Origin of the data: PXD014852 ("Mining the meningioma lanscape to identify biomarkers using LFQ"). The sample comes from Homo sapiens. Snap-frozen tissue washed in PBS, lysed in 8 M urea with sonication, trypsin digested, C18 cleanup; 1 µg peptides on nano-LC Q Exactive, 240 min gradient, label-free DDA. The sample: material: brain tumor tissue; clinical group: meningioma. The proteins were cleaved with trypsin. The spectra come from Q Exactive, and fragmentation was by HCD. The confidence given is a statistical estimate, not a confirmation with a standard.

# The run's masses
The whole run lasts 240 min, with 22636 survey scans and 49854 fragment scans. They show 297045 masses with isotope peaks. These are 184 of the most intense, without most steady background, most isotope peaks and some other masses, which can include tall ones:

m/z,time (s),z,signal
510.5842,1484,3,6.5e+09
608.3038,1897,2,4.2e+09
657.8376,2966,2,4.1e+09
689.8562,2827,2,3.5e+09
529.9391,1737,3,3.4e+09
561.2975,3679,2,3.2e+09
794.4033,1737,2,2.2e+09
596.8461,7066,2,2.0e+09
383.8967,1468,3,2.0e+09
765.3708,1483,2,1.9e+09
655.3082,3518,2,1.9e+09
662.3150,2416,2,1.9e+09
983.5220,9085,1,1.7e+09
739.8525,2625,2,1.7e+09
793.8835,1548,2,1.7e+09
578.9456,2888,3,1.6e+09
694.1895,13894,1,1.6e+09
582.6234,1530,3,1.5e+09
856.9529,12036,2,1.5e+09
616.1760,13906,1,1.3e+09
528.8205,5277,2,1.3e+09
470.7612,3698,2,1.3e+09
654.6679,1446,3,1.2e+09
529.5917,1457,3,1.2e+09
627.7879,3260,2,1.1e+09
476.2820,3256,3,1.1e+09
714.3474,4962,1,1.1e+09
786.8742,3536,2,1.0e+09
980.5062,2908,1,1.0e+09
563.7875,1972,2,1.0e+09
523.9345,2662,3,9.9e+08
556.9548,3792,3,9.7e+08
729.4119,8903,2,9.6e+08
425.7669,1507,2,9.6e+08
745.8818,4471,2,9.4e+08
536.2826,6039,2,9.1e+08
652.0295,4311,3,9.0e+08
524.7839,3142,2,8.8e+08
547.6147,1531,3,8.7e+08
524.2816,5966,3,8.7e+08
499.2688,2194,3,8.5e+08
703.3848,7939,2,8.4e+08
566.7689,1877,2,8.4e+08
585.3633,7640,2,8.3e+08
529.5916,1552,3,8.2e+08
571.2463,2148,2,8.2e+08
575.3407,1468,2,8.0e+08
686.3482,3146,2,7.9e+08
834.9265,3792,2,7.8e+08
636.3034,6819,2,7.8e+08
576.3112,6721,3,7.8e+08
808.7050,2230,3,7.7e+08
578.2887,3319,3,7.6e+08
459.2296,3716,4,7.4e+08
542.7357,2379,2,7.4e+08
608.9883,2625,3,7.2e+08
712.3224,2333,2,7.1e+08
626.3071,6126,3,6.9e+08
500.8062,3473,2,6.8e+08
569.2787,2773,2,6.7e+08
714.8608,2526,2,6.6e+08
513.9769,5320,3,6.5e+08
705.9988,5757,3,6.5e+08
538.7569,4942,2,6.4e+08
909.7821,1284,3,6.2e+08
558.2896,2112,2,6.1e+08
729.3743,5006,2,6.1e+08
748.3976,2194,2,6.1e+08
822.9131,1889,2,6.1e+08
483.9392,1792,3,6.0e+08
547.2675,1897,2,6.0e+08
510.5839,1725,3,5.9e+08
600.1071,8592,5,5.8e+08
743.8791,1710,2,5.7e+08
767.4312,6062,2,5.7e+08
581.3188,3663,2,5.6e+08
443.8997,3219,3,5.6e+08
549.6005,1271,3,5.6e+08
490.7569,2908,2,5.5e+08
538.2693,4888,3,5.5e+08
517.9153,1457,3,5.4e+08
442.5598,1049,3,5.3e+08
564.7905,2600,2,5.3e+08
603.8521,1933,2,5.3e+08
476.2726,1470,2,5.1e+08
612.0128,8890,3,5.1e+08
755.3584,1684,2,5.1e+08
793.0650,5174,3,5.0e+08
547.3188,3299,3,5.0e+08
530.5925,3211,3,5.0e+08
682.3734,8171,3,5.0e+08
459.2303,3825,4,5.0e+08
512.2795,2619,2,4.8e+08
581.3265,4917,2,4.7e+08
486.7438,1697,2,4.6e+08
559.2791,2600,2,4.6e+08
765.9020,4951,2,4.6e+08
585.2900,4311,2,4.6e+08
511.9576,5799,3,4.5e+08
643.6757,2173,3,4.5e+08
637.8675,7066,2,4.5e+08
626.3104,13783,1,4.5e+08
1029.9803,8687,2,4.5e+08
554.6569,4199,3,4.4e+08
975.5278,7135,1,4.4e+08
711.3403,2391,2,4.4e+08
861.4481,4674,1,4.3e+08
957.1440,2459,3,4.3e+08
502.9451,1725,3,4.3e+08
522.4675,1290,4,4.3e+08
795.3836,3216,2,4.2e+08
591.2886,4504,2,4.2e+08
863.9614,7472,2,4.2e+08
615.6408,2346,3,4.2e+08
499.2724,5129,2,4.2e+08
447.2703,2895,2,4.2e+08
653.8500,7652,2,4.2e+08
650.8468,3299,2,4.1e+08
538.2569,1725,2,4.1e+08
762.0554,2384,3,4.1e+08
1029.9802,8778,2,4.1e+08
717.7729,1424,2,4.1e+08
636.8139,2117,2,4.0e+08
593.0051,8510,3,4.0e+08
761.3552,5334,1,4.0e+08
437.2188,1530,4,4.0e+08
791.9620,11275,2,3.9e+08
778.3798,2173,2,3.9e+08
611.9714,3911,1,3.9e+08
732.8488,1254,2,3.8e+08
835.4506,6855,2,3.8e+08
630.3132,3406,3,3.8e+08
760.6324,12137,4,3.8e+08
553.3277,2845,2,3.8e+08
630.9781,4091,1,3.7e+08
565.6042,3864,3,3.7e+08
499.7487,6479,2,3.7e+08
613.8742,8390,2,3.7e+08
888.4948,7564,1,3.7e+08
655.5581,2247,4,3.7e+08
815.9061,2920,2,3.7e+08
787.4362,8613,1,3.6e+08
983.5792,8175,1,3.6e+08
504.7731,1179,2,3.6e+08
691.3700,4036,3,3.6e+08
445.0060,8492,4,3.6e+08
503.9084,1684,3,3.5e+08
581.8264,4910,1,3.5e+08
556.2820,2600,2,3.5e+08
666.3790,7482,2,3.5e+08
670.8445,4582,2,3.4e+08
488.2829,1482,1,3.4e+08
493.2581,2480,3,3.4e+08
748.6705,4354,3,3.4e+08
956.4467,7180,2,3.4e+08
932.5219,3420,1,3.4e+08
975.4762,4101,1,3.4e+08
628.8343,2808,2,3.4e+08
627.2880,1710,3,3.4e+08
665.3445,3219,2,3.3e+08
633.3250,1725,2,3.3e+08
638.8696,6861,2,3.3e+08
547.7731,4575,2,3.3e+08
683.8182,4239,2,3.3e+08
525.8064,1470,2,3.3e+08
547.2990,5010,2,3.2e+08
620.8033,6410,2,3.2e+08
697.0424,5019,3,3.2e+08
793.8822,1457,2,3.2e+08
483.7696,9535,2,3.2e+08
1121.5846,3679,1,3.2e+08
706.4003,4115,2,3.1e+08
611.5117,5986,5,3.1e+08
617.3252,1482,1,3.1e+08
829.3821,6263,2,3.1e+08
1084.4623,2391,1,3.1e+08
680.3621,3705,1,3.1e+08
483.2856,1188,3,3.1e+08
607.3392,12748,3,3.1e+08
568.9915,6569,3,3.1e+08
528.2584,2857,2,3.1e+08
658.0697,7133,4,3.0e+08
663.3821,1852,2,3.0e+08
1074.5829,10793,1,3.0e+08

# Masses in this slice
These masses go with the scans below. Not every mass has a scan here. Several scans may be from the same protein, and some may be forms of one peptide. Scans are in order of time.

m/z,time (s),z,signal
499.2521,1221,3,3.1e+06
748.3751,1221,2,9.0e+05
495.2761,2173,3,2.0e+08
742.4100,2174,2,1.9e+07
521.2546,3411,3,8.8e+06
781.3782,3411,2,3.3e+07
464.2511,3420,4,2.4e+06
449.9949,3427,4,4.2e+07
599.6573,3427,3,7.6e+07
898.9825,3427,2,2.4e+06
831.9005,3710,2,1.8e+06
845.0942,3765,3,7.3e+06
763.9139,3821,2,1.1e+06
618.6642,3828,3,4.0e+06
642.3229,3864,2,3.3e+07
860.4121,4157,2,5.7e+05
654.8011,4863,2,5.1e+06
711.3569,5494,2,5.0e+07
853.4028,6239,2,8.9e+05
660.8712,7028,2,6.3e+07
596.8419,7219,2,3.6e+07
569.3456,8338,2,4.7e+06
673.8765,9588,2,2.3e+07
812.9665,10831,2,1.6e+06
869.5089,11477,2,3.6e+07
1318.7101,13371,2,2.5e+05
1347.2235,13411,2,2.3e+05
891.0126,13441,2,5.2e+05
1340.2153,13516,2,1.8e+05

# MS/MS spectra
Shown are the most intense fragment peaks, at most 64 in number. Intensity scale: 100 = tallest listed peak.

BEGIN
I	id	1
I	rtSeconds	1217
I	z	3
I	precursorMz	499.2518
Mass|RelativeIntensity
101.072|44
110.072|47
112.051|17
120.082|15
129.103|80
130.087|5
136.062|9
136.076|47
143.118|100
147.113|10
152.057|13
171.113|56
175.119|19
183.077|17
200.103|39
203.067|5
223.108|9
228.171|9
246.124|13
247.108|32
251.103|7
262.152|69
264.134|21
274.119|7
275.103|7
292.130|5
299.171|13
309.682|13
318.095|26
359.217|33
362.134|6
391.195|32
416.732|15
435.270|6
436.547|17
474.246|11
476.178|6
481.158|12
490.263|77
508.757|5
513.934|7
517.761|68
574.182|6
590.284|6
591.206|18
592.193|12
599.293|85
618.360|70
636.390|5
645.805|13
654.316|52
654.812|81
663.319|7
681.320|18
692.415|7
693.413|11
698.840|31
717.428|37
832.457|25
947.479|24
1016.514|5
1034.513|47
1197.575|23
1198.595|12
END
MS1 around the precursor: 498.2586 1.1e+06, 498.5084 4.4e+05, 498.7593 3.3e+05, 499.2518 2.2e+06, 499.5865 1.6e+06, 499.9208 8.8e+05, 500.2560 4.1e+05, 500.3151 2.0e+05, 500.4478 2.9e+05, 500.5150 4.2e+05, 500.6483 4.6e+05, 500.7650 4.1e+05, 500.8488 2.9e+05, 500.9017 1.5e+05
Match: VAQYSDDVKVESR
P(correct): 99%
Source protein: Collagen alpha-3(VI) chain (COL6A3, P12111)
Annotation: 101.072 is imm(Q) | 136.076 is imm(Y) | 143.118 is a2 | 171.113 is b2 | 175.119 is y1 | 200.103 is internal-AQ | 203.067 is internal-SD | 223.108 is internal-YS-CO | 228.171 is internal-VK | 251.103 is internal-YS | 262.152 is y2 | 264.134 is internal-QY-CO | 292.130 is internal-QY | 299.171 is b3 | 309.682 is y5++ | 318.095 is internal-SDD | 359.217 is y6++ | 391.195 is y3 | 416.732 is y7++ | 474.246 is y8++ | 481.158 is internal-YSDD | 490.263 is y4 | 508.757 is y9-H2O++ | 517.761 is y9++ | 590.284 is y10-H2O++ | 599.293 is y10++ | 618.360 is y5 | 654.316 is y11-H2O++ | 654.812 is y11-NH3++ | 663.319 is y11++ | 698.840 is y12++ | 717.428 is y6 | 832.457 is y7 | 947.479 is y8 | 1034.513 is y9 | 1197.575 is y10

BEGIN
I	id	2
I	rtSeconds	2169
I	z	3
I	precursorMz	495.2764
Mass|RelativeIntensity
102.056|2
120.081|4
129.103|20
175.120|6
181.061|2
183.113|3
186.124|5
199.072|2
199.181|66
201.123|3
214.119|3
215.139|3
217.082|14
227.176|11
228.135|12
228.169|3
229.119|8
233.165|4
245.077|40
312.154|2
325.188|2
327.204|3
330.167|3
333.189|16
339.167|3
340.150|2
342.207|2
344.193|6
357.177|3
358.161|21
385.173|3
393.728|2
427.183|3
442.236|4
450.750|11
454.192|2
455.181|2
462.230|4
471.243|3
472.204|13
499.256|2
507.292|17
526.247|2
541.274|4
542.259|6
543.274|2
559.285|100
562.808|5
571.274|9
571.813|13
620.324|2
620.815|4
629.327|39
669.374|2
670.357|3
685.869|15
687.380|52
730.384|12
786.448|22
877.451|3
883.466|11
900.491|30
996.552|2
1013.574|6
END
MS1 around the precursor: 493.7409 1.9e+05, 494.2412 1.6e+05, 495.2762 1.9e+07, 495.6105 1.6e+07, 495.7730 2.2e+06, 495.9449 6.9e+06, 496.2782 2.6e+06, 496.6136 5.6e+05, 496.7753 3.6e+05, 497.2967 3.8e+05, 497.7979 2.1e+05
Match: IIDELNVKPEGTR
P(correct): 99%
Source protein: Collagen alpha-3(VI) chain (COL6A3, P12111)
Annotation: 102.056 is imm(E) | 175.120 is y1 | 186.124 is internal-NV-CO | 199.181 is a2 | 201.123 is internal-ID-CO | 214.119 is internal-NV | 217.082 is internal-DE-CO | 227.176 is b2 | 228.135 is internal-LN | 228.169 is internal-VK | 229.119 is internal-ID | 245.077 is internal-DE | 327.204 is internal-LNV | 333.189 is y3 | 339.167 is internal-ELN-H2O | 340.150 is internal-IDE-H2O | 342.207 is b3 | 344.193 is y6++ | 357.177 is internal-ELN | 358.161 is internal-IDE | 385.173 is internal-PEGT | 393.728 is y7++ | 442.236 is y8-NH3++ | 450.750 is y8++ | 462.230 is y4 | 471.243 is b4 | 472.204 is internal-DELN | 507.292 is y9++ | 541.274 is y5-H2O | 542.259 is y5-NH3 | 559.285 is y5 | 562.808 is y10-H2O++ | 571.813 is y10++ | 620.324 is y11-H2O++ | 620.815 is y11-NH3++ | 629.327 is y11++ | 669.374 is y6-H2O | 670.357 is y6-NH3 | 685.869 is y12++ | 687.380 is y6 | 786.448 is y7 | 883.466 is y8-NH3 | 900.491 is y8 | 996.552 is y9-NH3 | 1013.574 is y9

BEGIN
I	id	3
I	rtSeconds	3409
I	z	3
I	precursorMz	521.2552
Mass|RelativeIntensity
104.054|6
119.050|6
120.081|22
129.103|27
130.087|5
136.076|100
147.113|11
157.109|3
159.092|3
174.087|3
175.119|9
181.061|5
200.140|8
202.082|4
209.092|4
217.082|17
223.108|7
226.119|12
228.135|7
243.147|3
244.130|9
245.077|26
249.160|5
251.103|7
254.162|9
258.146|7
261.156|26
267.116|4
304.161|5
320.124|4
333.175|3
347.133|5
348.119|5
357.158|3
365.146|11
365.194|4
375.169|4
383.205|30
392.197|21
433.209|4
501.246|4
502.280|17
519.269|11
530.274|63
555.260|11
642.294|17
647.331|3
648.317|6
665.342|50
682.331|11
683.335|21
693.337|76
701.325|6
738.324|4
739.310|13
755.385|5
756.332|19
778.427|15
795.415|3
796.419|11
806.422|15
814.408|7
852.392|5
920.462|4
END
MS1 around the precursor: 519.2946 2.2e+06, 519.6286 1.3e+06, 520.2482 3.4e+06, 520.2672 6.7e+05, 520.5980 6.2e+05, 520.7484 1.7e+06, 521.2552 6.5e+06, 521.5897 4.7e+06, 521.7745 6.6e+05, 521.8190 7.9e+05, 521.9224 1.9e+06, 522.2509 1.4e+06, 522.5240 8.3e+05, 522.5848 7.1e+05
Match: RPEFYLNSYMNK
P(correct): 99%
Source protein: Collagen alpha-3(VI) chain (COL6A3, P12111)
Annotation: 104.054 is imm(M) | 120.081 is imm(F) | 129.103 is y1-H2O | 130.087 is y1-NH3 | 136.076 is imm(Y) | 147.113 is y1 | 174.087 is internal-NS-CO | 200.140 is internal-LN-CO | 202.082 is internal-NS | 223.108 is internal-SY-CO | 228.135 is internal-LN | 243.147 is y2-H2O | 244.130 is y2-NH3 | 251.103 is internal-SY | 254.162 is b2 | 261.156 is y2 | 347.133 is internal-NSY-H2O | 365.146 is internal-NSY | 365.194 is b3-H2O | 375.169 is y3-NH3 | 383.205 is b3 | 392.197 is y3 | 502.280 is a4 | 530.274 is b4 | 555.260 is y4 | 642.294 is y5 | 665.342 is a5 | 693.337 is b5 | 738.324 is y6-H2O | 739.310 is y6-NH3 | 756.332 is y6 | 778.427 is a6 | 806.422 is b6 | 852.392 is y7-NH3 | 920.462 is b7

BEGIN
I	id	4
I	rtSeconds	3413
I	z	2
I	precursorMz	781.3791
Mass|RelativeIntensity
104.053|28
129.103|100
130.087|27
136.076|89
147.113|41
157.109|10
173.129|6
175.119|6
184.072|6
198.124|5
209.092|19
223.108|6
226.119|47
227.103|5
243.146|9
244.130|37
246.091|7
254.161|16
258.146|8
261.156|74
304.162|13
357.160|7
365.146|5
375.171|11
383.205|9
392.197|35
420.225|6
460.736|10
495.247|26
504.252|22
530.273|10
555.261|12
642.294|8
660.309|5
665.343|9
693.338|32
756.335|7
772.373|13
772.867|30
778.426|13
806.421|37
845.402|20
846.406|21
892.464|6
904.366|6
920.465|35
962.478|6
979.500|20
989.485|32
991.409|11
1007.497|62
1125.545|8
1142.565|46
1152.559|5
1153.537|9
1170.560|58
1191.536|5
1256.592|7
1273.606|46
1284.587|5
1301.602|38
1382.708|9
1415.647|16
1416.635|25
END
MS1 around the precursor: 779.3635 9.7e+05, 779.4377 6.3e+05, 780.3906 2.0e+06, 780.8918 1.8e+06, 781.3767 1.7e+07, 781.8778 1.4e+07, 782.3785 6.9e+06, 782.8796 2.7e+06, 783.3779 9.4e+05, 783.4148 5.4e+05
Same neutral mass as scan 3, in a different charge state and at about the same time. Shared peaks include scan 3's b6, b7, y1, y2, y3, y4, y5 and y6.
Match: RPEFYLNSYMNK
P(correct): 99%
Source protein: Collagen alpha-3(VI) chain (COL6A3, P12111)
Annotation: 104.053 is imm(M) | 129.103 is y1-H2O | 130.087 is y1-NH3 | 136.076 is imm(Y) | 147.113 is y1 | 209.092 is internal-PE-H2O | 227.103 is internal-PE | 243.146 is y2-H2O | 244.130 is y2-NH3 | 246.091 is internal-MN | 254.161 is b2 | 261.156 is y2 | 365.146 is internal-NSY | 375.171 is y3-NH3 | 383.205 is b3 | 392.197 is y3 | 460.736 is b7++ | 495.247 is b8-H2O++ | 504.252 is b8++ | 530.273 is b4 | 555.261 is y4 | 642.294 is y5 | 665.343 is a5 | 693.338 is b5 | 756.335 is y6 | 772.373 is precursor-H2O++ | 772.867 is precursor-NH3++ | 778.426 is a6 | 806.421 is b6 | 892.464 is a7 | 920.465 is b7 | 979.500 is a8 | 989.485 is b8-H2O | 1007.497 is b8 | 1142.565 is a9 | 1152.559 is b9-H2O | 1153.537 is b9-NH3 | 1170.560 is b9 | 1273.606 is a10 | 1301.602 is b10 | 1415.647 is b11

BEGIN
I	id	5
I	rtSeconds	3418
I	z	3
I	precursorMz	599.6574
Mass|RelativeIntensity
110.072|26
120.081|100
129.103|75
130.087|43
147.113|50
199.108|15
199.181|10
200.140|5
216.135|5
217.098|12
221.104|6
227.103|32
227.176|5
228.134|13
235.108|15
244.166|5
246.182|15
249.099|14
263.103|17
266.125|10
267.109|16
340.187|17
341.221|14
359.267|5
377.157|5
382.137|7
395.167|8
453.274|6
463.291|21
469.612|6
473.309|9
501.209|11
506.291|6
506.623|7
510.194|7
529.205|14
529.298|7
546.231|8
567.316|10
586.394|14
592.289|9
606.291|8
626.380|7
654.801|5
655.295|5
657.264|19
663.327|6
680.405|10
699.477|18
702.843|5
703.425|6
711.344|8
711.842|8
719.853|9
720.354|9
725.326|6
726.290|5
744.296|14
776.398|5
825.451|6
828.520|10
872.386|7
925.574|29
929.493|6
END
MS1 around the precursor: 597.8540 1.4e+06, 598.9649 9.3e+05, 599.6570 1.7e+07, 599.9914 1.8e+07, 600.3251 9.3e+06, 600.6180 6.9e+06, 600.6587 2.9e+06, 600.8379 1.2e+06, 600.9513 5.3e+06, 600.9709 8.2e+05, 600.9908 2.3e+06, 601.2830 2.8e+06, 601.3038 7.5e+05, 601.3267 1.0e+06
Match: FDEHQSKPEILNLVK
P(correct): 99%
Source protein: Collagen alpha-3(VI) chain (COL6A3, P12111)
Annotation: 110.072 is imm(H) | 120.081 is imm(F) | 129.103 is y1-H2O | 130.087 is y1-NH3 | 147.113 is y1 | 199.108 is internal-PE-CO | 199.181 is internal-IL-CO | 200.140 is internal-LN-CO | 216.135 is internal-SK | 227.103 is internal-PE | 227.176 is internal-IL | 228.134 is internal-LN | 235.108 is a2 | 246.182 is y2 | 249.099 is internal-EH-H2O | 263.103 is b2 | 266.125 is internal-HQ | 267.109 is internal-EH | 340.187 is internal-PEI | 341.221 is internal-ILN | 359.267 is y3 | 377.157 is internal-EHQ-H2O | 382.137 is internal-DEH | 395.167 is internal-EHQ | 453.274 is internal-PEIL | 463.291 is y8++ | 473.309 is y4 | 501.209 is a4 | 510.194 is internal-DEHQ | 529.205 is b4 | 567.316 is internal-PEILN | 586.394 is y5 | 606.291 is b10++ | 657.264 is b5 | 699.477 is y6 | 711.344 is b12-NH3++ | 711.842 is b12-NH3++ 13C | 719.853 is b12++ | 720.354 is b12++ 13C | 726.290 is b6-H2O | 744.296 is b6 | 776.398 is b13++ | 825.451 is y14++ | 828.520 is y7 | 872.386 is b7 | 925.574 is y8

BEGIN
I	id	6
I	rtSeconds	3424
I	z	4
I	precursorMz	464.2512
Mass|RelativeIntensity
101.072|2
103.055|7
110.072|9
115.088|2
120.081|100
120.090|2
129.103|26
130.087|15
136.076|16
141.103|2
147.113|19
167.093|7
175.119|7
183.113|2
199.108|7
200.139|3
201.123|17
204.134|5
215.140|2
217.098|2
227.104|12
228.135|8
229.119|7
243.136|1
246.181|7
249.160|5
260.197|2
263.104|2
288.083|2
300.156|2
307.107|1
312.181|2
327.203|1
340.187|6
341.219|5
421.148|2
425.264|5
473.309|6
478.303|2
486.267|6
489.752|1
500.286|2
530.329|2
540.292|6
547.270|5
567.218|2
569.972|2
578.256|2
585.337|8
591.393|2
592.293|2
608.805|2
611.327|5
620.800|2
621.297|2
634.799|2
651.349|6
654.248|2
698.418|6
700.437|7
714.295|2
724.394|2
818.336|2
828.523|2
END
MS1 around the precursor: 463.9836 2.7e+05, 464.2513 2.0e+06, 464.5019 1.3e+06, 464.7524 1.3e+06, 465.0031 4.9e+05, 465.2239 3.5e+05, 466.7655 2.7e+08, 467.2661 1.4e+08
Match: FDEH[Carbamidomethyl]QSKPEILNLVK
P(correct): 40%
Also possible: [Carbamidomethyl]-FDEHQSKPEILNLVK - 25%; FDE[Carbamidomethyl]HQSKPEILNLVK - 5%
Source protein: Collagen alpha-3(VI) chain (COL6A3, P12111), if the peptide is right
Annotation for the leading candidate: 101.072 is imm(Q) | 110.072 is imm(H) | 120.081 is imm(F) | 129.103 is y1-H2O | 130.087 is y1-NH3 | 147.113 is y1 | 199.108 is internal-PE-CO | 200.139 is internal-LN-CO | 215.140 is internal-EI-CO | 227.104 is internal-PE | 228.135 is internal-LN | 243.136 is internal-EI | 246.181 is y2 | 263.104 is b2 | 327.203 is internal-NLV | 340.187 is internal-PEI | 341.219 is internal-ILN | 473.309 is y4 | 567.218 is internal-DEH[Carbamidomethyl]Q | 569.972 is b14+++ | 578.256 is b9++ | 634.799 is b10++ | 714.295 is b5 | 828.523 is y7

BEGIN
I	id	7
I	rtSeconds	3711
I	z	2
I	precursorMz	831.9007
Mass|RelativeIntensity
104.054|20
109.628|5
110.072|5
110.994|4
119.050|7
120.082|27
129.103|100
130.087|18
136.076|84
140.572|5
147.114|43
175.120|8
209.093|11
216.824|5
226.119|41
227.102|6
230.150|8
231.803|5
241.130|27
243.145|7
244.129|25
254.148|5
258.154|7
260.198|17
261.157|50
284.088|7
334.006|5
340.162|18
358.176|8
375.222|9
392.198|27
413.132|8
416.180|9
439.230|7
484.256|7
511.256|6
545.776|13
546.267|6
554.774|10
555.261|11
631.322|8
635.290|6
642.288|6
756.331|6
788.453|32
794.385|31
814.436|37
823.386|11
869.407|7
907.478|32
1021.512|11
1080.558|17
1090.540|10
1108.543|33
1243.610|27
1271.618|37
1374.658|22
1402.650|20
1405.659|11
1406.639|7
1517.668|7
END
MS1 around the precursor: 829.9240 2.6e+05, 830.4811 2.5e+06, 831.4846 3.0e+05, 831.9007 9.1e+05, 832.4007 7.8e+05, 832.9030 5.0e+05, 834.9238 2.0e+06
Relative to scan 3, the neutral mass is about 101.04 Da heavier. Shared peaks include that scan's y1, y2, y3, y4, y5 and y6. Moved by the same mass: that scan's b3 to 484.256 (b4 here), b4 to 631.322 (b5 here), b5 to 794.385 (b6 here), b6 to 907.478 (b7 here), b7 to 1021.512 (b8 here).
Match: TRPEFYLNSYMNK
P(correct): 99%
Source protein: Collagen alpha-3(VI) chain (COL6A3, P12111)
Annotation: 104.054 is imm(M) | 120.082 is imm(F) | 129.103 is y1-H2O | 130.087 is y1-NH3 | 136.076 is imm(Y) | 147.114 is y1 | 209.093 is internal-PE-H2O | 227.102 is internal-PE | 241.130 is b2-NH3 | 243.145 is y2-H2O | 244.129 is y2-NH3 | 258.154 is b2 | 261.157 is y2 | 392.198 is y3 | 484.256 is b4 | 511.256 is b8++ | 545.776 is b9-H2O++ | 546.267 is b9-NH3++ | 554.774 is b9++ | 555.261 is y4 | 631.322 is b5 | 642.288 is y5 | 756.331 is y6 | 794.385 is b6 | 823.386 is precursor-NH3++ | 869.407 is y7 | 907.478 is b7 | 1021.512 is b8 | 1090.540 is b9-H2O | 1108.543 is b9 | 1243.610 is a10 | 1271.618 is b10 | 1374.658 is a11 | 1402.650 is b11 | 1405.659 is y11

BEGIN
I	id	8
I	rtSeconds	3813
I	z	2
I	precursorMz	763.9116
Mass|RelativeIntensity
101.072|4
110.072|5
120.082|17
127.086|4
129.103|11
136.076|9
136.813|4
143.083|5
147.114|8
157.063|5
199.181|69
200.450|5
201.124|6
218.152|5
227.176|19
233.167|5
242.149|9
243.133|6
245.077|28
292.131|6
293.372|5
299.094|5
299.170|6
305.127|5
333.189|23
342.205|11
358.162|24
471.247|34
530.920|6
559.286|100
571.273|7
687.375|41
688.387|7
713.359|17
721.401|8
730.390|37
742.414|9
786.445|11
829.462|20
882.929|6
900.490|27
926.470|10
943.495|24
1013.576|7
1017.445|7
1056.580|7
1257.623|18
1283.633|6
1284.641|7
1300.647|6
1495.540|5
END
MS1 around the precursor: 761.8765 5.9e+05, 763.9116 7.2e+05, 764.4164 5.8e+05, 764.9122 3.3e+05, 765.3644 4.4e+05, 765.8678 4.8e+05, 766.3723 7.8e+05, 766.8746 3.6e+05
Relative to scan 2, this peptide measures about 43.00 Da heavier. The peaks in common include that scan's b2, b3, b4, y3 and y5. Shifted by that mass: that scan's y6 to 730.390, y7 to 829.462, y8 to 943.495, y9 to 1056.580.
Match: IIDELNVK[Carbamyl]PEGTR
P(correct): 90%
Source protein: Collagen alpha-3(VI) chain (COL6A3, P12111)
Annotation: 199.181 is a2 | 227.176 is b2 | 243.133 is internal-EL | 245.077 is internal-DE | 333.189 is y3 | 342.205 is b3 | 358.162 is internal-IDE | 471.247 is b4 | 559.286 is y5 | 713.359 is y6-NH3 | 730.390 is y6 | 829.462 is y7 | 926.470 is y8-NH3 | 943.495 is y8 | 1056.580 is y9 | 1283.633 is y11-NH3 | 1284.641 is y11-NH3 13C | 1300.647 is y11

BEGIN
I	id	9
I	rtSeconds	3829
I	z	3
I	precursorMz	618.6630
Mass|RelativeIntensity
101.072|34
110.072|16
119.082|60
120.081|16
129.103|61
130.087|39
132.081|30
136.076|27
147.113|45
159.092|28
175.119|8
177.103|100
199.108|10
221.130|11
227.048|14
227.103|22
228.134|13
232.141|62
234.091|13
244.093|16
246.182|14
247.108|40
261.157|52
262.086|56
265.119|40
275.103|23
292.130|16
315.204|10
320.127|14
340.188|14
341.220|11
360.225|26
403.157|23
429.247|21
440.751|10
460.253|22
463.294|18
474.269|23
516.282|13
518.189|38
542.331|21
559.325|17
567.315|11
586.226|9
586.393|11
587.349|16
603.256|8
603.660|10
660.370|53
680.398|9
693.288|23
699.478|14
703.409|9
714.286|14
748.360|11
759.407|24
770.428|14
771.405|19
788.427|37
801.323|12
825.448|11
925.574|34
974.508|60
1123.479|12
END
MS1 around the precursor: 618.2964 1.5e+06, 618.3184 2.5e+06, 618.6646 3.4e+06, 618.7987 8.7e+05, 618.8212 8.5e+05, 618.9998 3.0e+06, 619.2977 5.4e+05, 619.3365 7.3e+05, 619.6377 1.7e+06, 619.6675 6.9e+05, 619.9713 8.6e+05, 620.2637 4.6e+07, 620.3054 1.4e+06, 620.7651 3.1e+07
Compared with scan 5, this peptide measures about 57.02 Da heavier. The peaks in common include scan 5's y1, y2, y5, y6, y8, y8++ and y14++. Moved by the same mass, divided by the ion's charge: that scan's b2 to 320.127, b4 to 586.226, b5 to 714.286, b6 to 801.323, b12++ to 748.360.
Match: [Carbamidomethyl]-FDEHQSKPEILNLVK
P(correct): 90%
Source protein: Collagen alpha-3(VI) chain (COL6A3, P12111)
Annotation: 101.072 is imm(Q) | 110.072 is imm(H) | 120.081 is imm(F) | 129.103 is y1-H2O | 130.087 is y1-NH3 | 147.113 is y1 | 177.103 is a1 | 246.182 is y2 | 292.130 is a2 | 320.127 is b2 | 340.188 is internal-PEI | 341.220 is internal-ILN | 463.294 is y8++ | 567.315 is internal-PEILN | 586.226 is b4 | 586.393 is y5 | 680.398 is internal-PEILNL | 699.478 is y6 | 703.409 is y12++ | 714.286 is b5 | 748.360 is b12++ | 801.323 is b6 | 825.448 is y14++ | 925.574 is y8

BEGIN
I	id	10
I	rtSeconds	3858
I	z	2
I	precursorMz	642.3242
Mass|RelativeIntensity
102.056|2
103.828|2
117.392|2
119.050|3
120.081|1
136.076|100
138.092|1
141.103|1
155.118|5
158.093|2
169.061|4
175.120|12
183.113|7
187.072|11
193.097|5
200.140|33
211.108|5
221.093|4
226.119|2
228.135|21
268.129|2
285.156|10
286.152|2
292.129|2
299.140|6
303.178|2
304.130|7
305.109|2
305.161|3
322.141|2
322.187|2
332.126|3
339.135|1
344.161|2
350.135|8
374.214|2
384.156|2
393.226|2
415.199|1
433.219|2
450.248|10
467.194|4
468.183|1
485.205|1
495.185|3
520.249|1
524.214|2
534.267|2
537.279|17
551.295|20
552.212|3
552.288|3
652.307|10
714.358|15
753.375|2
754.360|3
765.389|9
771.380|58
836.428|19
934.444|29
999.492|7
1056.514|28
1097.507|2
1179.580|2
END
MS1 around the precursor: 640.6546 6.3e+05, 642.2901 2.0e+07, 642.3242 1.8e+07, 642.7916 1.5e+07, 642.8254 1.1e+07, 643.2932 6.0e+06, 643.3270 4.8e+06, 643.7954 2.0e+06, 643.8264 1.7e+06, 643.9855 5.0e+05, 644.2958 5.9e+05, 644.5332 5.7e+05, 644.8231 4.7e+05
Match: NLGYALDYAQR
P(correct): 99%
Source protein: Collagen alpha-3(VI) chain (COL6A3, P12111)
Annotation: 136.076 is imm(Y) | 158.093 is y1-NH3 | 175.120 is y1 | 193.097 is internal-GY-CO | 200.140 is a2 | 211.108 is b2-NH3 | 221.093 is internal-GY | 228.135 is b2 | 268.129 is b3-NH3 | 285.156 is b3 | 286.152 is y2-NH3 | 292.129 is internal-GYA | 303.178 is y2 | 350.135 is internal-DYA | 374.214 is y3 | 520.249 is y4-NH3 | 537.279 is y4 | 652.307 is y5 | 765.389 is y6 | 836.428 is y7 | 999.492 is y8 | 1056.514 is y9

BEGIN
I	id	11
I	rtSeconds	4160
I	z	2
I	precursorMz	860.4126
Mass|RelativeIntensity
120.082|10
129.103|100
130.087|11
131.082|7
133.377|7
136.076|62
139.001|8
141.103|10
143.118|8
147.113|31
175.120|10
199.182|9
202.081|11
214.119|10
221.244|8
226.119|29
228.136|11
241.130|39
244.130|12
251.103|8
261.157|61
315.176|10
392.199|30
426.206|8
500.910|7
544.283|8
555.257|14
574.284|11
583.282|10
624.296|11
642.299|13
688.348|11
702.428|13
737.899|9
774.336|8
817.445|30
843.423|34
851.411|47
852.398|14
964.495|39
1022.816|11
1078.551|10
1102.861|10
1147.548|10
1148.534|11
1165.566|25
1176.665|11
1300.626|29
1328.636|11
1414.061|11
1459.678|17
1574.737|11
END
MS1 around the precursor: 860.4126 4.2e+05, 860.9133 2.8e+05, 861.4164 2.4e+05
Match: [Carbamidomethyl]-TRPEFYLNSYMNK
P(correct): 25%
Also possible: TRPE[Carbamidomethyl]FYLNSYMNK - 20%
Source protein: Collagen alpha-3(VI) chain (COL6A3, P12111), if the peptide is right
Annotation for the leading candidate: 120.082 is imm(F) | 129.103 is y1-H2O | 130.087 is y1-NH3 | 131.082 is a1 | 136.076 is imm(Y) | 147.113 is y1 | 228.136 is internal-LN | 244.130 is y2-NH3 | 251.103 is internal-SY | 261.157 is y2 | 315.176 is b2 | 392.199 is y3 | 426.206 is b6++ | 555.257 is y4 | 574.284 is b9-H2O++ | 583.282 is b9++ | 624.296 is y5-H2O | 642.299 is y5 | 688.348 is b5 | 851.411 is b6 | 852.398 is y7-NH3 | 964.495 is b7 | 1078.551 is b8 | 1147.548 is b9-H2O | 1148.534 is b9-NH3 | 1165.566 is b9 | 1328.636 is b10 | 1459.678 is b11

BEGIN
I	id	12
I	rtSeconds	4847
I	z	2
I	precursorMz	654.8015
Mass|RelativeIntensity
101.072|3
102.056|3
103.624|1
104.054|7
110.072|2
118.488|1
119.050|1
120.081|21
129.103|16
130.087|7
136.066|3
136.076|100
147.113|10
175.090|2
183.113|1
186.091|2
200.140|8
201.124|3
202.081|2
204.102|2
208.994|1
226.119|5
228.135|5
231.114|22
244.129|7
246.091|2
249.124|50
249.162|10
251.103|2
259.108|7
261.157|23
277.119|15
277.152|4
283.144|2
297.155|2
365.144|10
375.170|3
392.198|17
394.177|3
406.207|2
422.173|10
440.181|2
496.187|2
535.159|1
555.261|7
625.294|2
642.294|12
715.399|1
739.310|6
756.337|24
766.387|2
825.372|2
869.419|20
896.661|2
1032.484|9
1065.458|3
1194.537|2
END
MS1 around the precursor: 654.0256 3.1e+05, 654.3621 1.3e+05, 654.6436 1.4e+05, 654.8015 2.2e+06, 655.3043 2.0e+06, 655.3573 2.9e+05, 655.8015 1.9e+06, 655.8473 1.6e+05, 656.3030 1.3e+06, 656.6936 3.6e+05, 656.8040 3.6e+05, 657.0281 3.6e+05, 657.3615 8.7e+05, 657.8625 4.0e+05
Against scan 4, this peptide measures about 253.16 Da lighter. Shared peaks include that scan's y1, y2, y3, y4, y5 and y6. Shifted by that mass: scan 4's b4 to 277.119 (b2 here), b5 to 440.181 (b3 here).
Match: EFYLNSYMNK
P(correct): 99%
Source protein: Collagen alpha-3(VI) chain (COL6A3, P12111)
Annotation: 102.056 is a1 | 104.054 is imm(M) | 120.081 is imm(F) | 129.103 is y1-H2O | 130.087 is y1-NH3 | 136.076 is imm(Y) | 147.113 is y1 | 200.140 is internal-LN-CO | 202.081 is internal-NS | 228.135 is internal-LN | 244.129 is y2-NH3 | 246.091 is internal-MN | 249.124 is a2 | 251.103 is internal-SY | 259.108 is b2-H2O | 261.157 is y2 | 277.119 is b2 | 365.144 is internal-NSY | 375.170 is y3-NH3 | 392.198 is y3 | 422.173 is b3-H2O | 440.181 is b3 | 496.187 is internal-NSYM | 555.261 is y4 | 642.294 is y5 | 739.310 is y6-NH3 | 756.337 is y6 | 869.419 is y7 | 1032.484 is y8

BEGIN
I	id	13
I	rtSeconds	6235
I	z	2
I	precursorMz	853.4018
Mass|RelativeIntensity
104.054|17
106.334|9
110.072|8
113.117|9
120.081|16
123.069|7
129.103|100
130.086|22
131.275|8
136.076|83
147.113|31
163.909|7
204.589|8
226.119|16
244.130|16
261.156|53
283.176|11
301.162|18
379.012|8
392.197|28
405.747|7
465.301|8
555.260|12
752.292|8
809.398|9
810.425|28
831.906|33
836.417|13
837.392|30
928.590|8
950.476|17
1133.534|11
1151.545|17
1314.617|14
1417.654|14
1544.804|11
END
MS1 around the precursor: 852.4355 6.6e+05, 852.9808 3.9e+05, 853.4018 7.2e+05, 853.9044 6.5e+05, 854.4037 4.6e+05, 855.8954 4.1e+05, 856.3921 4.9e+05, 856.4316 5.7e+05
Relative to scan 7, this peptide measures about 43.00 Da heavier. Recurring here: that scan's y1, y2, y3 and y4. Moved by the same mass: that scan's b2 to 301.162, b6 to 837.392, b7 to 950.476, b9 to 1151.545, b10 to 1314.617.
Match: [Carbamyl]-TRPEFYLNSYMNK
P(correct): 80%
Source protein: Collagen alpha-3(VI) chain (COL6A3, P12111), if the peptide is right
Annotation: 104.054 is imm(M) | 120.081 is imm(F) | 129.103 is y1-H2O | 130.086 is y1-NH3 | 136.076 is imm(Y) | 147.113 is y1 | 244.130 is y2-NH3 | 261.156 is y2 | 301.162 is b2 | 392.197 is y3 | 555.260 is y4 | 809.398 is a6 | 837.392 is b6 | 950.476 is b7 | 1133.534 is b9-H2O | 1151.545 is b9 | 1314.617 is b10

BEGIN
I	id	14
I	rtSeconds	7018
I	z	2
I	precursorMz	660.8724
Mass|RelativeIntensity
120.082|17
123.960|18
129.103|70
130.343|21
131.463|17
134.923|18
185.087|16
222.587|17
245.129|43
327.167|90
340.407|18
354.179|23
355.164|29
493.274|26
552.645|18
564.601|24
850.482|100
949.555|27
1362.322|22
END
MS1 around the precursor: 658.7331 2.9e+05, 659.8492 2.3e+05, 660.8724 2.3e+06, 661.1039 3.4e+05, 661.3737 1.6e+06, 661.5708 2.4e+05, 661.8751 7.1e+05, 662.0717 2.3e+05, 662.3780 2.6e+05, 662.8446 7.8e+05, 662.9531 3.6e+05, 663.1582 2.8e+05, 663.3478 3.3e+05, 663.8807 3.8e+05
Match: QSGVVPFIFQAK
P(correct): 90%
Source protein: Collagen alpha-3(VI) chain (COL6A3, P12111)
Annotation: 120.082 is imm(F) | 129.103 is y1-H2O | 245.129 is a3 | 354.179 is b4-H2O | 355.164 is b4-NH3 | 493.274 is y4 | 850.482 is y7 | 949.555 is y8

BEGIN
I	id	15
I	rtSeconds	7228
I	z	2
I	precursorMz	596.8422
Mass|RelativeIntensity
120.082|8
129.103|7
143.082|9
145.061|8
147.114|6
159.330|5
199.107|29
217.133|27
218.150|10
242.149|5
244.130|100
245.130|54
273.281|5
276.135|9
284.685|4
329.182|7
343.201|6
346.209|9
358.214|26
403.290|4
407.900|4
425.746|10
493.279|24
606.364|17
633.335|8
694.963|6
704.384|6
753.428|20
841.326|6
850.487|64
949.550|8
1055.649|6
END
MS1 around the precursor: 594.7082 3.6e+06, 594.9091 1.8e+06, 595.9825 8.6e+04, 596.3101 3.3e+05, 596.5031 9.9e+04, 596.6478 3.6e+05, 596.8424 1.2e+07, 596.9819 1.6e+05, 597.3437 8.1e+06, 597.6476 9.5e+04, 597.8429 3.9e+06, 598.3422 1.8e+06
Against scan 14, the neutral mass is about 128.06 Da lighter. Shared peaks include that scan's y4, y7 and y8.
Match: SGVVPFIFQAK
P(correct): 99%
Source protein: Collagen alpha-3(VI) chain (COL6A3, P12111)
Annotation: 120.082 is imm(F) | 129.103 is y1-H2O | 145.061 is b2 | 147.114 is y1 | 217.133 is internal-PF-CO | 218.150 is y2 | 244.130 is b3 | 245.130 is internal-PF | 276.135 is internal-FQ | 329.182 is y3-NH3 | 343.201 is b4 | 346.209 is y3 | 358.214 is internal-PFI | 425.746 is y7++ | 493.279 is y4 | 606.364 is y5 | 753.428 is y6 | 850.487 is y7 | 949.550 is y8

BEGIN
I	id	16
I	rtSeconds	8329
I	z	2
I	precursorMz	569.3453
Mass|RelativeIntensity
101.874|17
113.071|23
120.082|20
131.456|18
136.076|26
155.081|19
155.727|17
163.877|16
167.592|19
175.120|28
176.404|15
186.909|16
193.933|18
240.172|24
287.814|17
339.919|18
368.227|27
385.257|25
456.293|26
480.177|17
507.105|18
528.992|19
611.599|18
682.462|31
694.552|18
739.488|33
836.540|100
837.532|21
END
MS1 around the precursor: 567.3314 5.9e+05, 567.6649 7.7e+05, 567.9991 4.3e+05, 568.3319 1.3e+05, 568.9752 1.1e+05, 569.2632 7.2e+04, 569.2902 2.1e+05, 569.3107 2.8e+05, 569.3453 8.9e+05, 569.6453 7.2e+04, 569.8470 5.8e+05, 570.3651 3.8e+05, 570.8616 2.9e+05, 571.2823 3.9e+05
Match: GMLPGLLAPLR
P(correct): 99%
Source protein: Collagen alpha-3(VI) chain (COL6A3, P12111)
Annotation: 155.081 is internal-PG | 175.120 is y1 | 368.227 is y3-NH3 | 385.257 is y3 | 456.293 is y4 | 682.462 is y6 | 739.488 is y7 | 836.540 is y8

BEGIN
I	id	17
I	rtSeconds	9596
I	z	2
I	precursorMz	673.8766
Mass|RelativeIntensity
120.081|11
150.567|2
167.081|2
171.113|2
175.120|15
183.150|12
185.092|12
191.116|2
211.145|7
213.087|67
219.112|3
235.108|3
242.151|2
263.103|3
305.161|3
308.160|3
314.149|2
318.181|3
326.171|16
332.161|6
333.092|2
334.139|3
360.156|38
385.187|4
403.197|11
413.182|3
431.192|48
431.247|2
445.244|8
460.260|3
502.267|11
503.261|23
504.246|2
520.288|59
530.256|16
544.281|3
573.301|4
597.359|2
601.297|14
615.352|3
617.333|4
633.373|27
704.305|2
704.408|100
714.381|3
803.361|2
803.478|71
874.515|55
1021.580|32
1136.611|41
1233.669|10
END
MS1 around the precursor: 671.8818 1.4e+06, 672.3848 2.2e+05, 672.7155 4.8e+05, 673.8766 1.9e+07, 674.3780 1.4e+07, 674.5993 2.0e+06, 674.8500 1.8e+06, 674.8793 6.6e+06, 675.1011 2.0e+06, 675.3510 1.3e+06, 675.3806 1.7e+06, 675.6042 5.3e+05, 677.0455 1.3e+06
Match: IPDFAVAIPTFR
P(correct): 99%
Source protein: Collagen alpha-3(VI) chain (COL6A3, P12111)
Annotation: 120.081 is imm(F) | 171.113 is internal-AV | 175.120 is y1 | 183.150 is a2 | 185.092 is internal-PD-CO | 211.145 is b2 | 213.087 is internal-PD | 219.112 is internal-FA | 235.108 is internal-DF-CO | 242.151 is internal-AVA | 263.103 is internal-DF | 305.161 is y2-NH3 | 308.160 is b3-H2O | 318.181 is internal-FAV | 326.171 is b3 | 334.139 is internal-DFA | 360.156 is internal-PDF | 431.192 is internal-PDFA | 503.261 is y4-NH3 | 520.288 is y4 | 544.281 is b5 | 601.297 is internal-PDFAVA | 617.333 is y11++ | 633.373 is y5 | 704.408 is y6 | 714.381 is b7 | 803.478 is y7 | 874.515 is y8 | 1021.580 is y9 | 1136.611 is y10 | 1233.669 is y11

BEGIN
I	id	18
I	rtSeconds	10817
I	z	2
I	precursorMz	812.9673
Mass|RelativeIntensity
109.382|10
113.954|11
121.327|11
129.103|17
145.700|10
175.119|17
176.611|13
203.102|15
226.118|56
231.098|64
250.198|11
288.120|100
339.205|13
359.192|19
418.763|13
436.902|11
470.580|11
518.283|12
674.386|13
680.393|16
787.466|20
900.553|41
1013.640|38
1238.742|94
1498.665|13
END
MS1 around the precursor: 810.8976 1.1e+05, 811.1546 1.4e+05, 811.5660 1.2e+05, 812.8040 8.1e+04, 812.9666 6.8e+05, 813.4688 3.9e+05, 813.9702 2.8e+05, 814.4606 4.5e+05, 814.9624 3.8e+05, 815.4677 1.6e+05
Match: TEGVPQLLIVLTADR
P(correct): 99%
Source protein: Collagen alpha-3(VI) chain (COL6A3, P12111)
Annotation: 175.119 is y1 | 203.102 is a2 | 226.118 is internal-PQ | 231.098 is b2 | 288.120 is b3 | 339.205 is internal-PQL | 674.386 is y6 | 787.466 is y7 | 900.553 is y8 | 1013.640 is y9 | 1238.742 is y11

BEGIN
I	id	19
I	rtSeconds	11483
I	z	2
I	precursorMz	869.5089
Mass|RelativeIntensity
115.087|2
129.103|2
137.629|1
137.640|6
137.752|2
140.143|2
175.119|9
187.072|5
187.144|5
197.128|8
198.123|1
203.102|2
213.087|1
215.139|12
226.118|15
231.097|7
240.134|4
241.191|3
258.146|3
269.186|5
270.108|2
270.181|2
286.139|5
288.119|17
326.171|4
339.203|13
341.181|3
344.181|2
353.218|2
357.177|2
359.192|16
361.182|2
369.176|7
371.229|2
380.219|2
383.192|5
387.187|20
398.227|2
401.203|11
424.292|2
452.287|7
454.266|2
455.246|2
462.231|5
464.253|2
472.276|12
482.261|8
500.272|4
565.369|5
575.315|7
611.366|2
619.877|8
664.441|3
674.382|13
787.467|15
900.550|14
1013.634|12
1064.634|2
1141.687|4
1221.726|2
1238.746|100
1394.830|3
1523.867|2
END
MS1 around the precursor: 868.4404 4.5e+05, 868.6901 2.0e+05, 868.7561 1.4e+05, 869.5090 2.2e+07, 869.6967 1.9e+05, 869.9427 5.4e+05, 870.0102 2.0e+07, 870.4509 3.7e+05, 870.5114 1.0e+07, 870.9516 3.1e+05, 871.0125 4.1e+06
Compared with scan 18, the neutral mass is about 113.08 Da heavier. Shared peaks include scan 18's y1, y6, y7, y8, y9 and y11. Shifted by that mass: scan 18's b2 to 344.181 (b3 here), b3 to 401.203 (b4 here).
Match: ITEGVPQLLIVLTADR
P(correct): 99%
Source protein: Collagen alpha-3(VI) chain (COL6A3, P12111)
Annotation: 175.119 is y1 | 187.072 is internal-EG | 187.144 is a2 | 197.128 is b2-H2O | 198.123 is internal-PQ-CO | 203.102 is internal-TE-CO | 213.087 is internal-TE-H2O | 215.139 is b2 | 226.118 is internal-PQ | 231.097 is internal-TE | 270.108 is internal-TEG-H2O | 286.139 is internal-EGV | 288.119 is internal-TEG | 326.171 is b3-H2O | 339.203 is internal-PQL | 344.181 is b3 | 361.182 is y3 | 383.192 is b4-H2O | 387.187 is internal-TEGV | 401.203 is b4 | 452.287 is internal-PQLL | 462.231 is y4 | 472.276 is a5 | 482.261 is b5-H2O | 500.272 is b5 | 565.369 is internal-PQLLI | 575.315 is y5 | 611.366 is y11-NH3++ | 619.877 is y11++ | 664.441 is internal-PQLLIV | 674.382 is y6 | 787.467 is y7 | 900.550 is y8 | 1013.634 is y9 | 1064.634 is b10 | 1141.687 is y10 | 1221.726 is y11-NH3 | 1238.746 is y11 | 1394.830 is y13 | 1523.867 is y14

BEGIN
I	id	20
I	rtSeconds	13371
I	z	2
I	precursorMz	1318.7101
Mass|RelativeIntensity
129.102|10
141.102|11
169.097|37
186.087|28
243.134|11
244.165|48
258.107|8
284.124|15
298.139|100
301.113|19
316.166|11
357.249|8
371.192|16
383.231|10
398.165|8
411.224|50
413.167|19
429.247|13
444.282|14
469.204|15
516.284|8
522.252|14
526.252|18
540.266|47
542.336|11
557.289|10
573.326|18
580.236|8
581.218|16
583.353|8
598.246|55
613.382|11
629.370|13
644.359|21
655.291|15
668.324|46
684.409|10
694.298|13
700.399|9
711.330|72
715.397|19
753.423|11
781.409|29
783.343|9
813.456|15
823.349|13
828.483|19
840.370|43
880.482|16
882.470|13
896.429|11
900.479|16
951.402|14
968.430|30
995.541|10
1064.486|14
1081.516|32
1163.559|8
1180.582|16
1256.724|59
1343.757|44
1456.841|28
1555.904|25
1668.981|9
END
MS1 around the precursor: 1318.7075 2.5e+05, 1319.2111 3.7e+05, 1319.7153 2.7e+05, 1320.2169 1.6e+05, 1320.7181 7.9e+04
Match: NADPAELEQIVLSPAFILAAESLPK
P(correct): 99%
Source protein: Collagen alpha-3(VI) chain (COL6A3, P12111)
Annotation: 129.102 is y1-H2O | 141.102 is internal-PA-CO | 169.097 is internal-PA | 186.087 is b2 | 243.134 is internal-EL | 244.165 is y2 | 258.107 is internal-EQ | 284.124 is internal-ADP | 298.139 is internal-PAE | 301.113 is b3 | 316.166 is internal-PAF | 357.249 is y3 | 371.192 is internal-LEQ | 398.165 is b4 | 411.224 is internal-PAEL | 413.167 is internal-DPAE | 429.247 is internal-PAFI | 444.282 is y4 | 469.204 is b5 | 540.266 is internal-PAELE | 542.336 is internal-PAFIL | 573.326 is y5 | 580.236 is b6-H2O | 581.218 is b6-NH3 | 598.246 is b6 | 644.359 is y6 | 668.324 is internal-PAELEQ | 694.298 is b7-NH3 | 711.330 is b7 | 715.397 is y7 | 823.349 is b8-NH3 | 828.483 is y8 | 840.370 is b8 | 951.402 is b9-NH3 | 968.430 is b9 | 1064.486 is b10-NH3 | 1081.516 is b10 | 1163.559 is b11-NH3 | 1180.582 is b11 | 1256.724 is y12 | 1343.757 is y13 | 1456.841 is y14 | 1555.904 is y15 | 1668.981 is y16

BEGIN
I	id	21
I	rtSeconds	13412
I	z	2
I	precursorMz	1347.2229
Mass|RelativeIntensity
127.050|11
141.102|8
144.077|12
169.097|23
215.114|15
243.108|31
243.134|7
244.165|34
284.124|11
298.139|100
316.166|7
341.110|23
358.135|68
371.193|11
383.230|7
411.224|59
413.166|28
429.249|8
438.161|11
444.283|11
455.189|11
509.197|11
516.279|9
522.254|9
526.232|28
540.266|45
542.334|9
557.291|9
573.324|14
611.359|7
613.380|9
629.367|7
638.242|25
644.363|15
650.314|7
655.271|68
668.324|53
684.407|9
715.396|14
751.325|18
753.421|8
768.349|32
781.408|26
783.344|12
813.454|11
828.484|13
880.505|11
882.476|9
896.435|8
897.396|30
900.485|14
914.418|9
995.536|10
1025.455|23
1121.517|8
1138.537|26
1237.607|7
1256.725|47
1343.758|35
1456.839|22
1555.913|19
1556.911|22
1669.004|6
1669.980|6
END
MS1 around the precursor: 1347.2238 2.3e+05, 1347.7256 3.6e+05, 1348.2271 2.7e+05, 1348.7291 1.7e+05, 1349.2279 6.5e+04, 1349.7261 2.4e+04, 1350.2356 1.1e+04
Against scan 20, the neutral mass is about 57.03 Da heavier. Shared peaks include scan 20's y6, y7, y8, y12, y13, y14, y15 and y16. Moved by the same mass: that scan's b2 to 243.108, b3 to 358.135, b4 to 455.189, b5 to 526.232, b6 to 655.271.
Match: [Carbamidomethyl]-NADPAELEQIVLSPAFILAAESLPK
P(correct): 55%
Source protein: Collagen alpha-3(VI) chain (COL6A3, P12111), if the peptide is right
Annotation: 141.102 is internal-PA-CO | 144.077 is a1 | 169.097 is internal-PA | 215.114 is a2 | 243.108 is b2 | 243.134 is internal-EL | 244.165 is y2 | 284.124 is internal-ADP | 298.139 is internal-PAE | 316.166 is internal-PAF | 341.110 is b3-NH3 | 358.135 is b3 | 371.193 is internal-LEQ | 411.224 is internal-PAEL | 413.166 is internal-DPAE | 429.249 is internal-PAFI | 438.161 is b4-NH3 | 444.283 is y4 | 455.189 is b4 | 509.197 is b5-NH3 | 526.232 is b5 | 540.266 is internal-PAELE | 542.334 is internal-PAFIL | 573.324 is y5 | 638.242 is b6-NH3 | 644.363 is y6 | 655.271 is b6 | 668.324 is internal-PAELEQ | 715.396 is y7 | 751.325 is b7-NH3 | 768.349 is b7 | 828.484 is y8 | 897.396 is b8 | 1025.455 is b9 | 1121.517 is b10-NH3 | 1138.537 is b10 | 1237.607 is b11 | 1256.725 is y12 | 1343.758 is y13 | 1456.839 is y14 | 1555.913 is y15 | 1556.911 is y15 13C | 1669.004 is y16

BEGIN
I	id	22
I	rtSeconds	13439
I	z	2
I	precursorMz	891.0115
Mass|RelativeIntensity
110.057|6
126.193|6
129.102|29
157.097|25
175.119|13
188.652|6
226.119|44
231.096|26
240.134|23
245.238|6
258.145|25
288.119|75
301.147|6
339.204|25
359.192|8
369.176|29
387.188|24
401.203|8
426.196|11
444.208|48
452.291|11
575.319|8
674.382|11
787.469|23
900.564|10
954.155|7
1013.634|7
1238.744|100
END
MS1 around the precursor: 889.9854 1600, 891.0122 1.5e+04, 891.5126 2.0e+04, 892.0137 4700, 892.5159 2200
Compared with scan 19, this peptide measures about 43.01 Da heavier. The peaks in common include that scan's y1, y5, y6, y7, y9 and y11. Shifted by that mass: that scan's b2 to 258.145, b3 to 387.188, b4 to 444.208.
Match: [Carbamyl]-ITEGVPQLLIVLTADR
P(correct): 90%
Source protein: Collagen alpha-3(VI) chain (COL6A3, P12111)
Annotation: 129.102 is a1 | 157.097 is b1 | 175.119 is y1 | 226.119 is internal-PQ | 231.096 is internal-TE | 240.134 is b2-H2O | 258.145 is b2 | 288.119 is internal-TEG | 339.204 is internal-PQL | 359.192 is a3 | 369.176 is b3-H2O | 387.188 is b3 | 401.203 is internal-LTAD | 426.196 is b4-H2O | 444.208 is b4 | 575.319 is y5 | 674.382 is y6 | 787.469 is y7 | 1013.634 is y9 | 1238.744 is y11

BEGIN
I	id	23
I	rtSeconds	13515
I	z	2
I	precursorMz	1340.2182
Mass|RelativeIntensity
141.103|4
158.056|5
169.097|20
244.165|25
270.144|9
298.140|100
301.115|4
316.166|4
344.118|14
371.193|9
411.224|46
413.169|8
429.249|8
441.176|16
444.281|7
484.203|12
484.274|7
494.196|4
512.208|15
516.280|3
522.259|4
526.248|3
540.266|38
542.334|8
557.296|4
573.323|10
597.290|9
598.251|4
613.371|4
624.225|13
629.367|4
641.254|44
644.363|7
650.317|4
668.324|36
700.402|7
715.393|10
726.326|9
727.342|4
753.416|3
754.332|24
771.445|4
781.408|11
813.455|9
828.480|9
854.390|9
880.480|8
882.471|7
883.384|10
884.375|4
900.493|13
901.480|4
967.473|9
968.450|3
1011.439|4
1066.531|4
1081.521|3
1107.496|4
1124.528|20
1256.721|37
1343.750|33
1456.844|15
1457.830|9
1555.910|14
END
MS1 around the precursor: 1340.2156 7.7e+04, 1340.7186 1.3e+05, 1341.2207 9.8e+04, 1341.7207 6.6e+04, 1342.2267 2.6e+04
Compared with scan 20, the neutral mass is about 43.02 Da heavier. The peaks in common include that scan's y5, y6, y7, y8, y12, y13, y14 and y15. Shifted by that mass: scan 20's b4 to 441.176, b5 to 512.208, b6 to 641.254, b7 to 754.332, b8 to 883.384.
Match: [Carbamyl]-NADPAELEQIVLSPAFILAAESLPK
P(correct): 90%
Source protein: Collagen alpha-3(VI) chain (COL6A3, P12111)
Annotation: 141.103 is internal-PA-CO | 158.056 is b1 | 169.097 is internal-PA | 244.165 is y2 | 298.140 is internal-PAE | 316.166 is internal-PAF | 344.118 is b3 | 371.193 is internal-LEQ | 411.224 is internal-PAEL | 413.169 is internal-DPAE | 429.249 is internal-PAFI | 441.176 is b4 | 444.281 is y4 | 484.274 is internal-LEQI | 494.196 is b5-H2O | 512.208 is b5 | 540.266 is internal-PAELE | 542.334 is internal-PAFIL | 573.323 is y5 | 613.371 is internal-PAFILA | 624.225 is b6-NH3 | 641.254 is b6 | 644.363 is y6 | 668.324 is internal-PAELEQ | 715.393 is y7 | 754.332 is b7 | 828.480 is y8 | 883.384 is b8 | 1011.439 is b9 | 1107.496 is b10-NH3 | 1124.528 is b10 | 1256.721 is y12 | 1343.750 is y13 | 1456.844 is y14 | 1555.910 is y15

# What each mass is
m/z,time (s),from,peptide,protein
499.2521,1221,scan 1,VAQYSDDVKVESR,COL6A3
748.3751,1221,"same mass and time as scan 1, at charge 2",VAQYSDDVKVESR,COL6A3
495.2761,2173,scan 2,IIDELNVKPEGTR,COL6A3
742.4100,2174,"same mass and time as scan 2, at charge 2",IIDELNVKPEGTR,COL6A3
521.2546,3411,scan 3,RPEFYLNSYMNK,COL6A3
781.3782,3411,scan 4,RPEFYLNSYMNK,COL6A3
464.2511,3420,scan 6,FDEH[Carbamidomethyl]QSKPEILNLVK (only a guess),"COL6A3, if the peptide is right"
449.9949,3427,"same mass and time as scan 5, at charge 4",FDEHQSKPEILNLVK,COL6A3
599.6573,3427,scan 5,FDEHQSKPEILNLVK,COL6A3
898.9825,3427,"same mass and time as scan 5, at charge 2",FDEHQSKPEILNLVK,COL6A3
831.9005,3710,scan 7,TRPEFYLNSYMNK,COL6A3
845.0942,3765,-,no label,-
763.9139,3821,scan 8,IIDELNVK[Carbamyl]PEGTR,COL6A3
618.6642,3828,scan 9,[Carbamidomethyl]-FDEHQSKPEILNLVK,COL6A3
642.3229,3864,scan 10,NLGYALDYAQR,COL6A3
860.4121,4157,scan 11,[Carbamidomethyl]-TRPEFYLNSYMNK (only a guess),"COL6A3, if the peptide is right"
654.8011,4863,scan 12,EFYLNSYMNK,COL6A3
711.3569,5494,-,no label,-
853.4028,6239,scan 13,[Carbamyl]-TRPEFYLNSYMNK (uncertain),"COL6A3, if the peptide is right"
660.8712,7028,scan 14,QSGVVPFIFQAK,COL6A3
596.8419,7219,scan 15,SGVVPFIFQAK,COL6A3
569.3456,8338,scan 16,GMLPGLLAPLR,COL6A3
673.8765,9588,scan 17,IPDFAVAIPTFR,COL6A3
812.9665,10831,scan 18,TEGVPQLLIVLTADR,COL6A3
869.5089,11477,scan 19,ITEGVPQLLIVLTADR,COL6A3
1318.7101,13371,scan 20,NADPAELEQIVLSPAFILAAESLPK,COL6A3
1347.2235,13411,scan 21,[Carbamidomethyl]-NADPAELEQIVLSPAFILAAESLPK (uncertain),"COL6A3, if the peptide is right"
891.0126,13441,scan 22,[Carbamyl]-ITEGVPQLLIVLTADR,COL6A3
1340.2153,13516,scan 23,[Carbamyl]-NADPAELEQIVLSPAFILAAESLPK,COL6A3

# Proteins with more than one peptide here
- Scans 1, 2, 3, 4, 5, 7, 8, 9, 10, 12, 14, 15, 16, 17, 18, 19, 20, 22 and 23: 14 peptides of Collagen alpha-3(VI) chain (COL6A3, P12111). These scans cover residues 615-625, 862-874, 877-904, 915-925, 965-1001, 1076-1088, 1128-1143 and 1181-1192 of its 3177 residues. Scans 6, 11, 13 and 21 may belong here too.